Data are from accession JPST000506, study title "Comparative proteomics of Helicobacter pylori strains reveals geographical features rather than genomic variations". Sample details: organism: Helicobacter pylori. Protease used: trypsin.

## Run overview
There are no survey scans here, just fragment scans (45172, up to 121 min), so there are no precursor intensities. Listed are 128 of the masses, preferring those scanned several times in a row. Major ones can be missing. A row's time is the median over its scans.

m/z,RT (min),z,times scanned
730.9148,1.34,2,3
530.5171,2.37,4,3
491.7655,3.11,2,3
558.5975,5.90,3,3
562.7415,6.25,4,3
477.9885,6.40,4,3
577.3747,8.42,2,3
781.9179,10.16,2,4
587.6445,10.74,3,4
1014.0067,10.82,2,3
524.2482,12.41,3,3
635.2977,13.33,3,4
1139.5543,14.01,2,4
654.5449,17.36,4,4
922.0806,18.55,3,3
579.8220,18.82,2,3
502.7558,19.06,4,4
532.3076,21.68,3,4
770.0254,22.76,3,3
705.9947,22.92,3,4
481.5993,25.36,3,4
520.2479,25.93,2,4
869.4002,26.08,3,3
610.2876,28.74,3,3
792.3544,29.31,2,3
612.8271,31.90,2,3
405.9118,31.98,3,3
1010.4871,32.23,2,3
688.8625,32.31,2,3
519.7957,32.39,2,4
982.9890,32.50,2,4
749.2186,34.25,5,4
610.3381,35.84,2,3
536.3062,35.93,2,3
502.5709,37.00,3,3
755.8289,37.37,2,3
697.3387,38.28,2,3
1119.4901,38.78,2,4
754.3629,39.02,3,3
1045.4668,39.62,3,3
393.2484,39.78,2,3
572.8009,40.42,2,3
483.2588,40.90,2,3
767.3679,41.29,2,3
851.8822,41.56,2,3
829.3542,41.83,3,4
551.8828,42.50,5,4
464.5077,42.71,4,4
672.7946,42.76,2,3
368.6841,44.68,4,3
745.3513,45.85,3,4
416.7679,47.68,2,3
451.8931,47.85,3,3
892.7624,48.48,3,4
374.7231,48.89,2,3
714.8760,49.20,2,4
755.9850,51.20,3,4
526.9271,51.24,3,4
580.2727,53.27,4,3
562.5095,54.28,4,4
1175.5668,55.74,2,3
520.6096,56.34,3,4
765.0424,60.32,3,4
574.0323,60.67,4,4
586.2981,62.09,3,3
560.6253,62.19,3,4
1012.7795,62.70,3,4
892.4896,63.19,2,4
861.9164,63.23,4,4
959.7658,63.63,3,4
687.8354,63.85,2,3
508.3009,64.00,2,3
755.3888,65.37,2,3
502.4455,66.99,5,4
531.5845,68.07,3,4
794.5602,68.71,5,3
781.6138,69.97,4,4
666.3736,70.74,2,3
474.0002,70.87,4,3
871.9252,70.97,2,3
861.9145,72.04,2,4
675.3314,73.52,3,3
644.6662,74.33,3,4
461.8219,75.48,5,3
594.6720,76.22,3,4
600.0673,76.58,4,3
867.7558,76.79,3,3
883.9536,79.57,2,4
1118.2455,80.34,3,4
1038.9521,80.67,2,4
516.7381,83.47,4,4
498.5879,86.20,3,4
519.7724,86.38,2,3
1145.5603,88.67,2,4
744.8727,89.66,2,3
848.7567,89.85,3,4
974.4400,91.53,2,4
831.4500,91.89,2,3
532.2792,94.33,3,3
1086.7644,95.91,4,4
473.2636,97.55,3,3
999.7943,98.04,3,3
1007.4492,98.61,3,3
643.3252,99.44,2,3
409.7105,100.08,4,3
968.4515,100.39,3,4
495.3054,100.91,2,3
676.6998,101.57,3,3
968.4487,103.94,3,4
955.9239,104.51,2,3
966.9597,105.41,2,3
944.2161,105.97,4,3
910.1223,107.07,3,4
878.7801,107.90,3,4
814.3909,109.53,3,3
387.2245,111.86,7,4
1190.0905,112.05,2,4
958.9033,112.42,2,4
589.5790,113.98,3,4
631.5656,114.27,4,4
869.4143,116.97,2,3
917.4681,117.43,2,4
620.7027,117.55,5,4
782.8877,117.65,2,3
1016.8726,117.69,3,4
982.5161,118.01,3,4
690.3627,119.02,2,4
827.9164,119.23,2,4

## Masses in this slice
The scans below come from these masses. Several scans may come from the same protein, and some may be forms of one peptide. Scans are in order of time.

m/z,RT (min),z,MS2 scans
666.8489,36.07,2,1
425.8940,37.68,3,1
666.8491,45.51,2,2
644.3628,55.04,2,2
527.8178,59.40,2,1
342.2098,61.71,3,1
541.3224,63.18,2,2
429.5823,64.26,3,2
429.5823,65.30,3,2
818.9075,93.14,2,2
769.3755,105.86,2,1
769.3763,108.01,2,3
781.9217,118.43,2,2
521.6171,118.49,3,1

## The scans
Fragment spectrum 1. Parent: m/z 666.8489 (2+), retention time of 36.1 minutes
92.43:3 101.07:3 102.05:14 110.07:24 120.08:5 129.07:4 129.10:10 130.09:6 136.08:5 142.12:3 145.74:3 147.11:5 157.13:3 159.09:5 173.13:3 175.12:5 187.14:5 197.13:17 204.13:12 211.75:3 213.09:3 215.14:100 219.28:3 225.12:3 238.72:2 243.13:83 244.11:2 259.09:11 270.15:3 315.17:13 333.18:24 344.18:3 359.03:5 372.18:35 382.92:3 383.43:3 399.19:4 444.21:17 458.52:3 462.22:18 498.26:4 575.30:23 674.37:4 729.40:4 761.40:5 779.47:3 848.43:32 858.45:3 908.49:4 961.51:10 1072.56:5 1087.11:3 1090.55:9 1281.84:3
Proposed peptide: LEEISSVIEE[+57.0215]K
Probability: 75%
Next best: none
Source protein: ATP synthase subunit alpha (atpA, P55987), if the peptide is right
Labelled peaks: 102.05 E immonium, 129.10 y1-H2O, 130.09 y1-NH3, 147.11 y1, 215.14 a2, 225.12 b2-H2O, 243.13 b2, 259.09 internal-EE, 315.17 y2-H2O, 333.18 y2, 344.18 a3, 372.18 b3, 444.21 y3-H2O, 462.22 y3, 575.30 y4, 674.37 y5, 761.40 y6, 848.43 y7, 961.51 y8, 1072.56 y9-H2O, 1090.55 y9

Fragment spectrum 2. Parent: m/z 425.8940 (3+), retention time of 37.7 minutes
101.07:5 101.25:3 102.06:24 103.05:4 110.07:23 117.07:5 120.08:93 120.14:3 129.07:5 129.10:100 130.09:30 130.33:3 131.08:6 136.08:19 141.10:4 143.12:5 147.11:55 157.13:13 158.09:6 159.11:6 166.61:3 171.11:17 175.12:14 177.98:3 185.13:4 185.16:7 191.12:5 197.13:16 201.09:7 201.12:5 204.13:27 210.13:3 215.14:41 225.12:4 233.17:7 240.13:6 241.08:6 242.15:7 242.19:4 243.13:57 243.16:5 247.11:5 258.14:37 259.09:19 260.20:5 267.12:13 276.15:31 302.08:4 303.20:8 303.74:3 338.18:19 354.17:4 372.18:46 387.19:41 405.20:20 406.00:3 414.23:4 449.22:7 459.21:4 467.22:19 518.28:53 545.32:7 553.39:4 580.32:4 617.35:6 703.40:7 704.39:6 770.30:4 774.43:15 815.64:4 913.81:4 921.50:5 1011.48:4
Proposed peptide: LEEISSVIEEK
Probability: 99%
Next best: none
Source protein: ATP synthase subunit alpha (atpA, P55987)
Labelled peaks: 102.06 E immonium, 129.10 y1-H2O, 130.09 y1-NH3, 147.11 y1, 201.12 internal-IS, 215.14 a2, 225.12 b2-H2O, 241.08 internal-EE-H2O, 243.13 b2, 258.14 y2-H2O, 259.09 internal-EE, 276.15 y2, 354.17 b3-H2O, 372.18 b3, 387.19 y3-H2O, 405.20 y3, 459.21 internal-EEIS, 518.28 y4, 617.35 y5, 704.39 y6

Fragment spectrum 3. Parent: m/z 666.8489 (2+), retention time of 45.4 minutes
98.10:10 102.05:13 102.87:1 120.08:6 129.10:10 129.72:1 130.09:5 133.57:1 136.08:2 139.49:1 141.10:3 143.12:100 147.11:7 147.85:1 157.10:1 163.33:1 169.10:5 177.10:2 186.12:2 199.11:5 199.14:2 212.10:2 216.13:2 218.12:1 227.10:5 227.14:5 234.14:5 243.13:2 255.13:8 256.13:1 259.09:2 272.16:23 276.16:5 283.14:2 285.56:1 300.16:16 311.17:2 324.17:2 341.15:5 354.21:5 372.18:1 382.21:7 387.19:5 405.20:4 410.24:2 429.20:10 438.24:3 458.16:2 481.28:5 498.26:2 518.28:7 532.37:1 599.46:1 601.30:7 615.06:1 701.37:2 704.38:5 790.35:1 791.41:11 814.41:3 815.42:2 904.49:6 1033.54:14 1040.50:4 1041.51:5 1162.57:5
Relative to scan 2, this peptide measures about 57.02 Da heavier. The peaks in common include scan 2's y1, y2, y3, y4 and y6. Moved by the same mass: scan 2's b2 to 300.16, b3 to 429.20.
Proposed peptide: [+57.0215]-LEEISSVIEEK
Probability: 85%
Next best: none
Source protein: ATP synthase subunit alpha (atpA, P55987)
Labelled peaks: 102.05 E immonium, 129.10 y1-H2O, 130.09 y1-NH3, 143.12 a1, 147.11 y1, 243.13 internal-EI, 259.09 internal-EE, 272.16 a2, 276.16 y2, 300.16 b2, 372.18 internal-EEI, 387.19 y3-H2O, 405.20 y3, 429.20 b3, 518.28 y4, 704.38 y6, 791.41 y7, 815.42 b7, 904.49 y8, 1033.54 y9, 1162.57 y10

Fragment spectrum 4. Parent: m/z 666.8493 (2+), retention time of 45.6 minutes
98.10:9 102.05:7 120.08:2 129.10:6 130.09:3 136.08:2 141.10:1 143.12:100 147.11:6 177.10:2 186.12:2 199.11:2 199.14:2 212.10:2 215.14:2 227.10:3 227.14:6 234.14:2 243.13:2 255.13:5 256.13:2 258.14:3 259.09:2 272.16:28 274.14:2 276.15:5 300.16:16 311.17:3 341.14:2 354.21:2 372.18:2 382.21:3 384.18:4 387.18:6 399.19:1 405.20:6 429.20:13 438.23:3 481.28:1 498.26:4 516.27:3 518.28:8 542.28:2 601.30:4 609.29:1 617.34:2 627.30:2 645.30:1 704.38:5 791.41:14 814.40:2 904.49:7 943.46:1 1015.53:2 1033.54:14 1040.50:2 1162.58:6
The same precursor as scan 3 and at about the same time. Recurring here: scan 3's y2, y3, y4, y6, y7, y8, y9 and y10.
Proposed peptide: [+57.0215]-LEEISSVIEEK
Probability: 85%
Next best: none
Source protein: ATP synthase subunit alpha (atpA, P55987)
Labelled peaks: 102.05 E immonium, 129.10 y1-H2O, 130.09 y1-NH3, 143.12 a1, 147.11 y1, 215.14 internal-EI-CO, 243.13 internal-EI, 256.13 internal-SSV-H2O, 258.14 y2-H2O, 259.09 internal-EE, 272.16 a2, 274.14 internal-SSV, 276.15 y2, 300.16 b2, 372.18 internal-EEI, 387.18 y3-H2O, 405.20 y3, 429.20 b3, 518.28 y4, 542.28 b4, 617.34 y5, 704.38 y6, 791.41 y7, 904.49 y8, 1015.53 y9-H2O, 1033.54 y9, 1162.58 y10

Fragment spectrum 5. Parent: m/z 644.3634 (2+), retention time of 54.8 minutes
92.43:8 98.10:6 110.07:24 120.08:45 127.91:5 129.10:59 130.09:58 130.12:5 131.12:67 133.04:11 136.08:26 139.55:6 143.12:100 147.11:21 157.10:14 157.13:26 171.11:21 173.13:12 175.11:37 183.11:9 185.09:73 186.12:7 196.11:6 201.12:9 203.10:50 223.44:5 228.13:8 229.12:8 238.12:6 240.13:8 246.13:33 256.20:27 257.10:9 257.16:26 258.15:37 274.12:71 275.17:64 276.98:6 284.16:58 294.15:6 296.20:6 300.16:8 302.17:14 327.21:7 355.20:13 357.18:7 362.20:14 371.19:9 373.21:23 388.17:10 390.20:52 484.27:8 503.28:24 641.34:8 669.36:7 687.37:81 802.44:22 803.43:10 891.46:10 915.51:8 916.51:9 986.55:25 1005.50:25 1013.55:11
Proposed peptide: TTVAIDAIIN[+0.9840]QK
Probability: 99%
Next best: none
Source protein: ATP synthase subunit alpha (atpA, P55987)
Labelled peaks: 129.10 y1-H2O, 130.09 y1-NH3, 147.11 y1, 175.11 a2, 185.09 b2-H2O, 203.10 b2, 257.16 y2-H2O, 258.15 y2-NH3, 275.17 y2, 284.16 b3-H2O, 300.16 internal-AID, 302.17 b3, 355.20 b4-H2O, 357.18 internal-IN[+0.9840]Q, 371.19 internal-AIDA, 373.21 b4, 390.20 y3, 503.28 y4, 802.44 y7, 915.51 y8, 916.51 y8 13C, 986.55 y9, 1013.55 b10

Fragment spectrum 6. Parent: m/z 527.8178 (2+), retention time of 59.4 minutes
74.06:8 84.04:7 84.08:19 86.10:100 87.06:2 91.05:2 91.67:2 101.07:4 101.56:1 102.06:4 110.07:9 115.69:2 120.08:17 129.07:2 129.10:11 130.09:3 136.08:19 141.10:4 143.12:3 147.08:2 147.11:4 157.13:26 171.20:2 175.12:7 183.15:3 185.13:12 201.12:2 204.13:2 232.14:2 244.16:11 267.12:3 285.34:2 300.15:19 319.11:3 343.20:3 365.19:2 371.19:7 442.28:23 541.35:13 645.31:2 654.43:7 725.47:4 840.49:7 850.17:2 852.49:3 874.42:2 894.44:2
Proposed peptide: AIDTLVPIGR
Probability: 99%
Next best: none
Source protein: a variant or close relative of ATP synthase subunit alpha (atpA, P55987)
Labelled peaks: 74.06 T immonium, 86.10 L/I immonium, 157.13 a2, 175.12 y1, 185.13 b2, 232.14 y2, 300.15 b3, 442.28 y4, 541.35 y5, 654.43 y6, 852.49 y8-H2O

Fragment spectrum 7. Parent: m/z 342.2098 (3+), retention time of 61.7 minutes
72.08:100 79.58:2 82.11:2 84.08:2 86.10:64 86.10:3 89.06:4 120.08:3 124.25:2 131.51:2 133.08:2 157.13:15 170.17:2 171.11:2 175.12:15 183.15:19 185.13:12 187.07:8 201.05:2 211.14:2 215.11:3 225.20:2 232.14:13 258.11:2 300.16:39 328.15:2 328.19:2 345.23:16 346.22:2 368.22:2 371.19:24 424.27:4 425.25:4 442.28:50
Proposed peptide: AIDALVPIGR
Probability: 55%
Next best: AIDAIVPIGR 40%
Mass alone cannot separate the I and L versions.
Source protein: ATP synthase subunit alpha (atpA, P55987)
Labelled peaks for the leading candidate: 72.08 V immonium, 86.10 L/I immonium, 157.13 a2, 171.11 internal-IG, 175.12 y1, 183.15 internal-PI-CO, 185.13 b2, 187.07 internal-DA, 211.14 internal-PI, 215.11 y2-NH3, 232.14 y2, 300.16 b3, 328.19 y3-NH3, 345.23 y3, 371.19 b4, 424.27 y4-H2O, 425.25 y4-NH3, 442.28 y4

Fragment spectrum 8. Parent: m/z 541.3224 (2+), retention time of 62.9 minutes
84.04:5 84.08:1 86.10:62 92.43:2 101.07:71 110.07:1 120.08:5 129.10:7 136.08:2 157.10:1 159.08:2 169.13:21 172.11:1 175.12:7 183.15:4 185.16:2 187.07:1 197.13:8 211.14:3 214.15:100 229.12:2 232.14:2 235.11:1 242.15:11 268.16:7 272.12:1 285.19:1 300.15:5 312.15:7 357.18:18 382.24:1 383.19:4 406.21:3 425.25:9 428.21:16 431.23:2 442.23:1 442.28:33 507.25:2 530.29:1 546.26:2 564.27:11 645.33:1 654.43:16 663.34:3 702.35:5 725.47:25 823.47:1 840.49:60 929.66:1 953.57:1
Proposed peptide: [+57.0215]-AIDALVPIGR
Probability: 75%
Next best: [+57.0215]-AIDAIVPIGR 10%
Mass alone cannot separate the I and L versions.
Source protein: ATP synthase subunit alpha (atpA, P55987)
Labelled peaks for the leading candidate: 86.10 L/I immonium, 101.07 a1, 159.08 internal-DA-CO, 169.13 internal-VP-CO, 175.12 y1, 183.15 internal-PI-CO, 187.07 internal-DA, 197.13 internal-VP, 211.14 internal-PI, 214.15 a2, 229.12 internal-ID, 232.14 y2, 242.15 b2, 268.16 internal-PIG, 300.15 internal-IDA, 357.18 b3, 425.25 y4-NH3, 428.21 b4, 442.28 y4, 654.43 y6, 725.47 y7, 823.47 y8-NH3, 840.49 y8, 953.57 y9

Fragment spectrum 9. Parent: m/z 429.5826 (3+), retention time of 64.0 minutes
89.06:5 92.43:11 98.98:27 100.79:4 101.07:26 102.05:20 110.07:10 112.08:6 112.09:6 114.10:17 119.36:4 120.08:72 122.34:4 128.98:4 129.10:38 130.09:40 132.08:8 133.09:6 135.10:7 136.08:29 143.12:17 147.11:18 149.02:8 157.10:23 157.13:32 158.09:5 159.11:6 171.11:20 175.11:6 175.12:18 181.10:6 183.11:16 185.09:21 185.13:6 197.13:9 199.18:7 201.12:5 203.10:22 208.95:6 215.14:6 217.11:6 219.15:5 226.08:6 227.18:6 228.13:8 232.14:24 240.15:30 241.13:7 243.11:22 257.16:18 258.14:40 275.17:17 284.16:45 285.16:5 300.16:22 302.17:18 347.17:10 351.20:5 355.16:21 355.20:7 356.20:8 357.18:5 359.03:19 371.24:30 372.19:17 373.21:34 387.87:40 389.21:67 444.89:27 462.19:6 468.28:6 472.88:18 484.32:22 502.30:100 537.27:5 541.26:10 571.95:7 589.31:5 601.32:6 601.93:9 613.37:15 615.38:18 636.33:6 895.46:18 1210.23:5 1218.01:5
Compared with scan 5, the neutral mass is about 0.99 Da lighter. Recurring here: that scan's b2, b3, b4, y1 and y2. Moved by the same mass: scan 5's y3 to 389.21, y4 to 502.30.
Proposed peptide: TTVAIDAIINQK
Probability: 99%
Next best: none
Source protein: ATP synthase subunit alpha (atpA, P55987)
Labelled peaks: 101.07 Q immonium, 129.10 y1-H2O, 130.09 y1-NH3, 147.11 y1, 175.11 a2, 185.09 b2-H2O, 203.10 b2, 257.16 y2-H2O, 258.14 y2-NH3, 275.17 y2, 284.16 b3-H2O, 300.16 internal-AID, 302.17 b3, 355.20 b4-H2O, 356.20 internal-INQ, 372.19 y3-NH3, 373.21 b4, 389.21 y3, 468.28 b5-H2O, 502.30 y4, 601.32 b6, 615.38 y5

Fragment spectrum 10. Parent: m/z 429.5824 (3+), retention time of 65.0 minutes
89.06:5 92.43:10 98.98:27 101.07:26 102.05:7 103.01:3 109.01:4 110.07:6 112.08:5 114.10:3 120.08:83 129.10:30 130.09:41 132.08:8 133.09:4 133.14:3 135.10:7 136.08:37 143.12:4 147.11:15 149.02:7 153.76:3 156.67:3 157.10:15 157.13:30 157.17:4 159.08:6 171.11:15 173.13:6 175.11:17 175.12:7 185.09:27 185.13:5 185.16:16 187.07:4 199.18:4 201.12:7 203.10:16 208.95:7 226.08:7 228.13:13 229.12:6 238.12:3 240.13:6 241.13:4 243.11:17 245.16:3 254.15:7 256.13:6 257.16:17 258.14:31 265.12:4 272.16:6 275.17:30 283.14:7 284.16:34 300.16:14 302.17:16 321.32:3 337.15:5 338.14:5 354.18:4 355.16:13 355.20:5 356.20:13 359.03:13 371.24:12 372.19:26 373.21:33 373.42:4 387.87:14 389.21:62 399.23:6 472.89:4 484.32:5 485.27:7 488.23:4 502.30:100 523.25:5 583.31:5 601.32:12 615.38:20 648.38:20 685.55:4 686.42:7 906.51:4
The same precursor as scan 9. Recurring here: that scan's b3, b4, b6, y1, y2, y3, y4 and y5.
Proposed peptide: TTVAIDAIINQK
Probability: 99%
Next best: none
Source protein: ATP synthase subunit alpha (atpA, P55987)
Labelled peaks: 101.07 Q immonium, 129.10 y1-H2O, 130.09 y1-NH3, 143.12 internal-VA-CO, 147.11 y1, 157.13 internal-AI-CO, 159.08 internal-DA-CO, 171.11 internal-VA, 173.13 internal-TV-CO, 175.11 a2, 185.09 b2-H2O, 185.13 internal-AI, 187.07 internal-DA, 201.12 internal-TV, 203.10 b2, 228.13 internal-IN, 229.12 internal-ID, 243.11 internal-NQ, 254.15 internal-TVA-H2O, 257.16 y2-H2O, 258.14 y2-NH3, 272.16 internal-TVA, 275.17 y2, 284.16 b3-H2O, 300.16 internal-AID, 302.17 b3, 355.20 b4-H2O, 356.20 internal-INQ, 372.19 y3-NH3, 373.21 b4, 389.21 y3, 399.23 internal-VAID, 485.27 y4-NH3, 502.30 y4, 583.31 b6-H2O, 601.32 b6, 615.38 y5, 686.42 y6

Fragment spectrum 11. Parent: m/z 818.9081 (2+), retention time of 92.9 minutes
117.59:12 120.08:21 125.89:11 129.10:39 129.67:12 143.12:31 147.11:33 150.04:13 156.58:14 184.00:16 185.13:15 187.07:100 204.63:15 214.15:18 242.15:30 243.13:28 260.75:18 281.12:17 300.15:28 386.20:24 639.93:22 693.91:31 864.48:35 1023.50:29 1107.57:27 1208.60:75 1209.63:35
Proposed peptide: GEIETNEFSLIEQK
Probability: 90%
Next best: none
Source protein: ATP synthase subunit alpha (atpA, P55987)
Labelled peaks: 120.08 F immonium, 129.10 y1-H2O, 147.11 y1, 187.07 b2, 243.13 internal-EI, 300.15 b3, 386.20 y3-H2O, 864.48 y7, 1107.57 y9, 1208.60 y10

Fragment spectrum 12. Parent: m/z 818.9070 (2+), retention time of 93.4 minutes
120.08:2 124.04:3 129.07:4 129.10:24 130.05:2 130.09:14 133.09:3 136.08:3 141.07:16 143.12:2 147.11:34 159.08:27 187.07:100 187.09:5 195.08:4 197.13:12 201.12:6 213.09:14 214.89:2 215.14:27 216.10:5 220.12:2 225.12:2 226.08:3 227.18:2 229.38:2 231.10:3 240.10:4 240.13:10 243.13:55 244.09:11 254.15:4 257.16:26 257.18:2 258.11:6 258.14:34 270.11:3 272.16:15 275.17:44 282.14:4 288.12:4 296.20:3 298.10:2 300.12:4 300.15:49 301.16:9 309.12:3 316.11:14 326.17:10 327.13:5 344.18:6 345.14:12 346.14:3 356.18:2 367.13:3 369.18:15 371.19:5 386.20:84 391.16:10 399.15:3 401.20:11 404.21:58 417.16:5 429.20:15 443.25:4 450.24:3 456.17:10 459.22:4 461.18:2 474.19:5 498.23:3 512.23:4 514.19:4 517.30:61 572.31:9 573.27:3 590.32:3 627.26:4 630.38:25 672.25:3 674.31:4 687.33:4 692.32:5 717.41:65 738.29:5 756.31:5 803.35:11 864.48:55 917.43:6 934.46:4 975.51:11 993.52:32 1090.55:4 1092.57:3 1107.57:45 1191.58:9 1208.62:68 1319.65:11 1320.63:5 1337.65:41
Same precursor as scan 11. Recurring here: scan 11's b2, b3, y1, y7, y9 and y10.
Proposed peptide: GEIETNEFSLIEQK
Probability: 99%
Next best: none
Source protein: ATP synthase subunit alpha (atpA, P55987)
Labelled peaks: 120.08 F immonium, 129.10 y1-H2O, 130.09 y1-NH3, 147.11 y1, 159.08 a2, 187.07 b2, 201.12 internal-SL, 213.09 internal-ET-H2O, 215.14 internal-EI-CO, 216.10 internal-TN, 225.12 internal-EI-H2O, 226.08 internal-NE-H2O, 227.18 internal-LI, 231.10 internal-ET, 240.10 internal-EQ-H2O, 243.13 internal-EI, 244.09 internal-NE, 257.16 y2-H2O, 258.11 internal-EQ, 258.14 y2-NH3, 272.16 a3, 275.17 y2, 282.14 b3-H2O, 300.15 b3, 326.17 internal-IET-H2O, 327.13 internal-ETN-H2O, 344.18 internal-IET, 345.14 internal-ETN, 371.19 internal-IEQ, 386.20 y3-H2O, 391.16 internal-NEF, 401.20 a4, 404.21 y3, 429.20 b4, 443.25 internal-SLIE, 512.23 b5-H2O, 517.30 y4, 627.26 b6-NH3, 630.38 y5, 717.41 y6, 756.31 b7-NH3, 864.48 y7, 975.51 y8-H2O, 993.52 y8, 1107.57 y9, 1191.58 y10-NH3, 1208.62 y10, 1319.65 y11-H2O, 1320.63 y11-NH3, 1337.65 y11

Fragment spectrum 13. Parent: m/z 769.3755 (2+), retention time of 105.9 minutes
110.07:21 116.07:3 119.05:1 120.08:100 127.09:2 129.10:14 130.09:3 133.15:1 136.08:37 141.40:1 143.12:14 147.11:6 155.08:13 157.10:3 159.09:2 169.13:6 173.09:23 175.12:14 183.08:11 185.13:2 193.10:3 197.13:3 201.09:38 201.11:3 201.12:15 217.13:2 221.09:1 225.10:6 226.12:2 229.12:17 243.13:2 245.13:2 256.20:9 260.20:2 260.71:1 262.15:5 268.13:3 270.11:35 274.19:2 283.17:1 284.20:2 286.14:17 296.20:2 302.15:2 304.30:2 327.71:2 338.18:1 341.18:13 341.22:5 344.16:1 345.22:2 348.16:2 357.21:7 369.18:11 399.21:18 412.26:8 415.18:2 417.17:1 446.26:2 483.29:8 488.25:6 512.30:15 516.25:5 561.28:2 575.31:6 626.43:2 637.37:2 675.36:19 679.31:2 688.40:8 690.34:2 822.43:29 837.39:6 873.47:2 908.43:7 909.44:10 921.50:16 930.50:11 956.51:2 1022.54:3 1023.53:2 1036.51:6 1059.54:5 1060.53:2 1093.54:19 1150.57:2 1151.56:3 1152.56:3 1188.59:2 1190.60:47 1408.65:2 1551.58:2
Proposed peptide: EAFPGDVFYIHSR
Probability: 99%
Next best: none
Source protein: ATP synthase subunit alpha (atpA, P55987)
Labelled peaks: 110.07 H immonium, 120.08 F immonium, 127.09 internal-PG-CO, 136.08 Y immonium, 155.08 internal-PG, 173.09 a2, 175.12 y1, 183.08 b2-H2O, 201.09 b2, 225.10 internal-HS, 245.13 y2-NH3, 262.15 y2, 270.11 internal-PGD, 302.15 internal-FPG, 338.18 internal-IHS, 348.16 b3, 369.18 internal-PGDV, 399.21 y3, 512.30 y4, 516.25 internal-PGDVF, 675.36 y5, 679.31 internal-PGDVFY, 822.43 y6, 921.50 y7, 1036.51 y8, 1093.54 y9, 1190.60 y10
Probably mixed in: VEGVEIAFEDDAIK, charge 2, m/z 767.89; its peaks: 147.11 y1, 229.12 b2, 260.20 y2, 286.14 b3, 446.26 y4, 561.28 y5, 837.39 y7, 1150.57 y10

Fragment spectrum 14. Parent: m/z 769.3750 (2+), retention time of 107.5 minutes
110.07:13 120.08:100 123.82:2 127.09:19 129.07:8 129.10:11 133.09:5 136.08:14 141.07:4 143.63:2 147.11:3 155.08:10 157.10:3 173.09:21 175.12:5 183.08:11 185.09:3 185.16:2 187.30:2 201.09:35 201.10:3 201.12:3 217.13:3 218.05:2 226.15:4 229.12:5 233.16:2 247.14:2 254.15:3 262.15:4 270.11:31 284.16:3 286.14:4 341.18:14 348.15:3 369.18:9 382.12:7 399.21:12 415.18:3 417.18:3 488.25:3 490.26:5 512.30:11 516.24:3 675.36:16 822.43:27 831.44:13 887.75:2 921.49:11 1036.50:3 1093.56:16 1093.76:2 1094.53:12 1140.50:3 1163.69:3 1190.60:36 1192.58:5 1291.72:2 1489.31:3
The same precursor as scan 13, but 2 min later. Shared peaks include that scan's y1, y2, y3, y4, y5, y6, y7 and y10.
Proposed peptide: EAFPGDVFYIHSR
Probability: 99%
Next best: none
Source protein: ATP synthase subunit alpha (atpA, P55987)
Labelled peaks: 110.07 H immonium, 120.08 F immonium, 127.09 internal-PG-CO, 136.08 Y immonium, 155.08 internal-PG, 173.09 a2, 175.12 y1, 183.08 b2-H2O, 201.09 b2, 247.14 internal-VF, 262.15 y2, 270.11 internal-PGD, 348.15 b3, 369.18 internal-PGDV, 399.21 y3, 417.18 internal-FPGD, 512.30 y4, 516.24 internal-PGDVF, 675.36 y5, 822.43 y6, 921.49 y7, 1190.60 y10

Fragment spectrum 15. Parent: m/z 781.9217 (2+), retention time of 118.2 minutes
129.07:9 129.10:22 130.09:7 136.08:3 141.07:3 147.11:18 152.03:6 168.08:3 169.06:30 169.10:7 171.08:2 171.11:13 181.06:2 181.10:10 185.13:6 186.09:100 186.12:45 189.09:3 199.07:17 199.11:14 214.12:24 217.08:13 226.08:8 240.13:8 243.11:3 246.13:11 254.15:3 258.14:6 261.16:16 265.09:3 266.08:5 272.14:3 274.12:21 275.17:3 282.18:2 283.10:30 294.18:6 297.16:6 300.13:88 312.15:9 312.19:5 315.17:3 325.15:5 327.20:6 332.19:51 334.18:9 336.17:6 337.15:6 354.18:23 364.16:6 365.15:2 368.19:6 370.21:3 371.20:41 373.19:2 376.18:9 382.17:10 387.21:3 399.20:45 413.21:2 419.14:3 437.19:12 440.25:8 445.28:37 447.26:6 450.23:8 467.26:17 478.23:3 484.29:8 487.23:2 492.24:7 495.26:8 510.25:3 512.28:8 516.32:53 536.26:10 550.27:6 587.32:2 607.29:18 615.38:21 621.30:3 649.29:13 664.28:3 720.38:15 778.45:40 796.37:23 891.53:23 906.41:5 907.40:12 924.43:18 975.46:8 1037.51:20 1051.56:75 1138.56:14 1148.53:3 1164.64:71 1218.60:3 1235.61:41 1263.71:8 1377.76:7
Proposed peptide: GQNVIC[+57.0215]IYVAIGQK
Probability: 99%
Next best: none
Source protein: ATP synthase subunit alpha (atpA, P55987)
Labelled peaks: 129.10 y1-H2O, 130.09 y1-NH3, 136.08 Y immonium, 147.11 y1, 168.08 b2-H2O, 169.06 b2-NH3, 171.11 internal-VA, 185.13 internal-AI, 186.09 b2, 186.12 internal-NV-CO, 214.12 internal-NV, 243.11 internal-QN, 246.13 internal-IC[+57.0215]-CO, 258.14 y2-NH3, 272.14 a3, 274.12 internal-IC[+57.0215], 275.17 y2, 283.10 b3-NH3, 300.13 b3, 315.17 y3-NH3, 327.20 internal-NVI, 332.19 y3, 334.18 internal-YVA, 370.21 internal-AIGQ, 371.20 a4, 373.19 internal-VIC[+57.0215], 382.17 b4-NH3, 387.21 internal-IC[+57.0215]I, 399.20 b4, 437.19 internal-C[+57.0215]IY, 445.28 y4, 447.26 internal-IYVA, 484.29 a5, 487.23 internal-NVIC[+57.0215], 495.26 b5-NH3, 512.28 b5, 516.32 y5, 550.27 internal-IC[+57.0215]IY, 615.38 y6, 778.45 y7, 891.53 y8, 1051.56 y9, 1164.64 y10, 1263.71 y11, 1377.76 y12
Probably mixed in: ESLPTIQFC[+57.0215]IDNK, charge 2, m/z 782.89; its peaks: 217.08 b2, 261.16 y2, 376.18 y3, 649.29 y5, 796.37 y6, 924.43 y7, 1037.51 y8, 1138.56 y9, 1235.61 y10

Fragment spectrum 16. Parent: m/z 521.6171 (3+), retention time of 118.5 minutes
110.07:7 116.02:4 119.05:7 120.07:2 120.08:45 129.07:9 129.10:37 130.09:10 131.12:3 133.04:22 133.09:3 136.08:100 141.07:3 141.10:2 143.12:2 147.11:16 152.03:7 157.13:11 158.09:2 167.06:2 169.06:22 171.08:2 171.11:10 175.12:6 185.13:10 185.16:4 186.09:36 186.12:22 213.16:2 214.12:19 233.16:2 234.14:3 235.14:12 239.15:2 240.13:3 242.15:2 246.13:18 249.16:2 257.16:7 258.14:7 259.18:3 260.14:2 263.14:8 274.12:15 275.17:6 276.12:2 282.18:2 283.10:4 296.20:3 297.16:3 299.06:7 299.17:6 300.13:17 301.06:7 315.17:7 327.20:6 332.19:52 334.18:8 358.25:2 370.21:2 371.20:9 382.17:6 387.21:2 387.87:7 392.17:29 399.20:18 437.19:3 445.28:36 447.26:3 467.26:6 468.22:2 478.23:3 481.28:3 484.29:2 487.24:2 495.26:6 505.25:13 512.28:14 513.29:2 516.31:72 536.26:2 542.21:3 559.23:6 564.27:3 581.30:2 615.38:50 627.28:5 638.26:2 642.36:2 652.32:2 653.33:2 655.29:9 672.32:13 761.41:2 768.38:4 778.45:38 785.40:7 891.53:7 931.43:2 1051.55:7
Same neutral mass as scan 15, at another charge and at about the same time. Recurring here: that scan's y2, y3, y4, y5, y6, y7, y8 and y9.
Proposed peptide: GQNVIC[+57.0215]IYVAIGQK
Probability: 99%
Next best: none
Source protein: ATP synthase subunit alpha (atpA, P55987)
Labelled peaks: 129.10 y1-H2O, 130.09 y1-NH3, 133.04 C(cam) immonium, 136.08 Y immonium, 143.12 internal-VA-CO, 147.11 y1, 157.13 internal-AI-CO, 158.09 a2, 169.06 b2-NH3, 171.11 internal-VA, 185.13 internal-AI, 185.16 internal-VI-CO, 186.09 b2, 186.12 internal-NV-CO, 213.16 internal-VI, 214.12 internal-NV, 235.14 internal-YV-CO, 242.15 internal-AIG, 246.13 internal-IC[+57.0215]-CO, 257.16 y2-H2O, 258.14 y2-NH3, 263.14 internal-YV, 274.12 internal-IC[+57.0215], 275.17 y2, 283.10 b3-NH3, 299.17 internal-IGQ, 300.13 b3, 315.17 y3-NH3, 327.20 internal-NVI, 332.19 y3, 334.18 internal-YVA, 370.21 internal-AIGQ, 371.20 a4, 382.17 b4-NH3, 387.21 internal-IC[+57.0215]I, 399.20 b4, 437.19 internal-C[+57.0215]IY, 445.28 y4, 447.26 internal-IYVA, 484.29 a5, 495.26 b5-NH3, 512.28 b5, 516.31 y5, 615.38 y6, 655.29 b6-NH3, 672.32 b6, 768.38 b7-NH3, 778.45 y7, 785.40 b7, 891.53 y8, 931.43 b8-NH3, 1051.55 y9

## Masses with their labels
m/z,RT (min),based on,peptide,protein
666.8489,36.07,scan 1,LEEISSVIEE[+57.0215]K (uncertain),"atpA, if the peptide is right"
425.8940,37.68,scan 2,LEEISSVIEEK,atpA
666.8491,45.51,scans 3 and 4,[+57.0215]-LEEISSVIEEK,atpA
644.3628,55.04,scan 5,TTVAIDAIIN[+0.9840]QK,atpA
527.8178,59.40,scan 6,AIDTLVPIGR,a variant or close relative of atpA
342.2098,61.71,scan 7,AIDALVPIGR (I or L uncertain),atpA
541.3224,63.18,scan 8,[+57.0215]-AIDALVPIGR (I or L uncertain),atpA
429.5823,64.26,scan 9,TTVAIDAIINQK,atpA
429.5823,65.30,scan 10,TTVAIDAIINQK,atpA
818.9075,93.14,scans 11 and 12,GEIETNEFSLIEQK,atpA
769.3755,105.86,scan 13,EAFPGDVFYIHSR,atpA
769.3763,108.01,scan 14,EAFPGDVFYIHSR,atpA
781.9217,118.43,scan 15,GQNVIC[+57.0215]IYVAIGQK,atpA
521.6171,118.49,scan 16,GQNVIC[+57.0215]IYVAIGQK,atpA

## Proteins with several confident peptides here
- Scans 2, 3, 4, 5, 6, 7, 8, 9, 10, 11, 12, 13, 14, 15 and 16: 7 peptides of ATP synthase subunit alpha (atpA, P55987) or of its close relatives. Scan 1 may belong here too.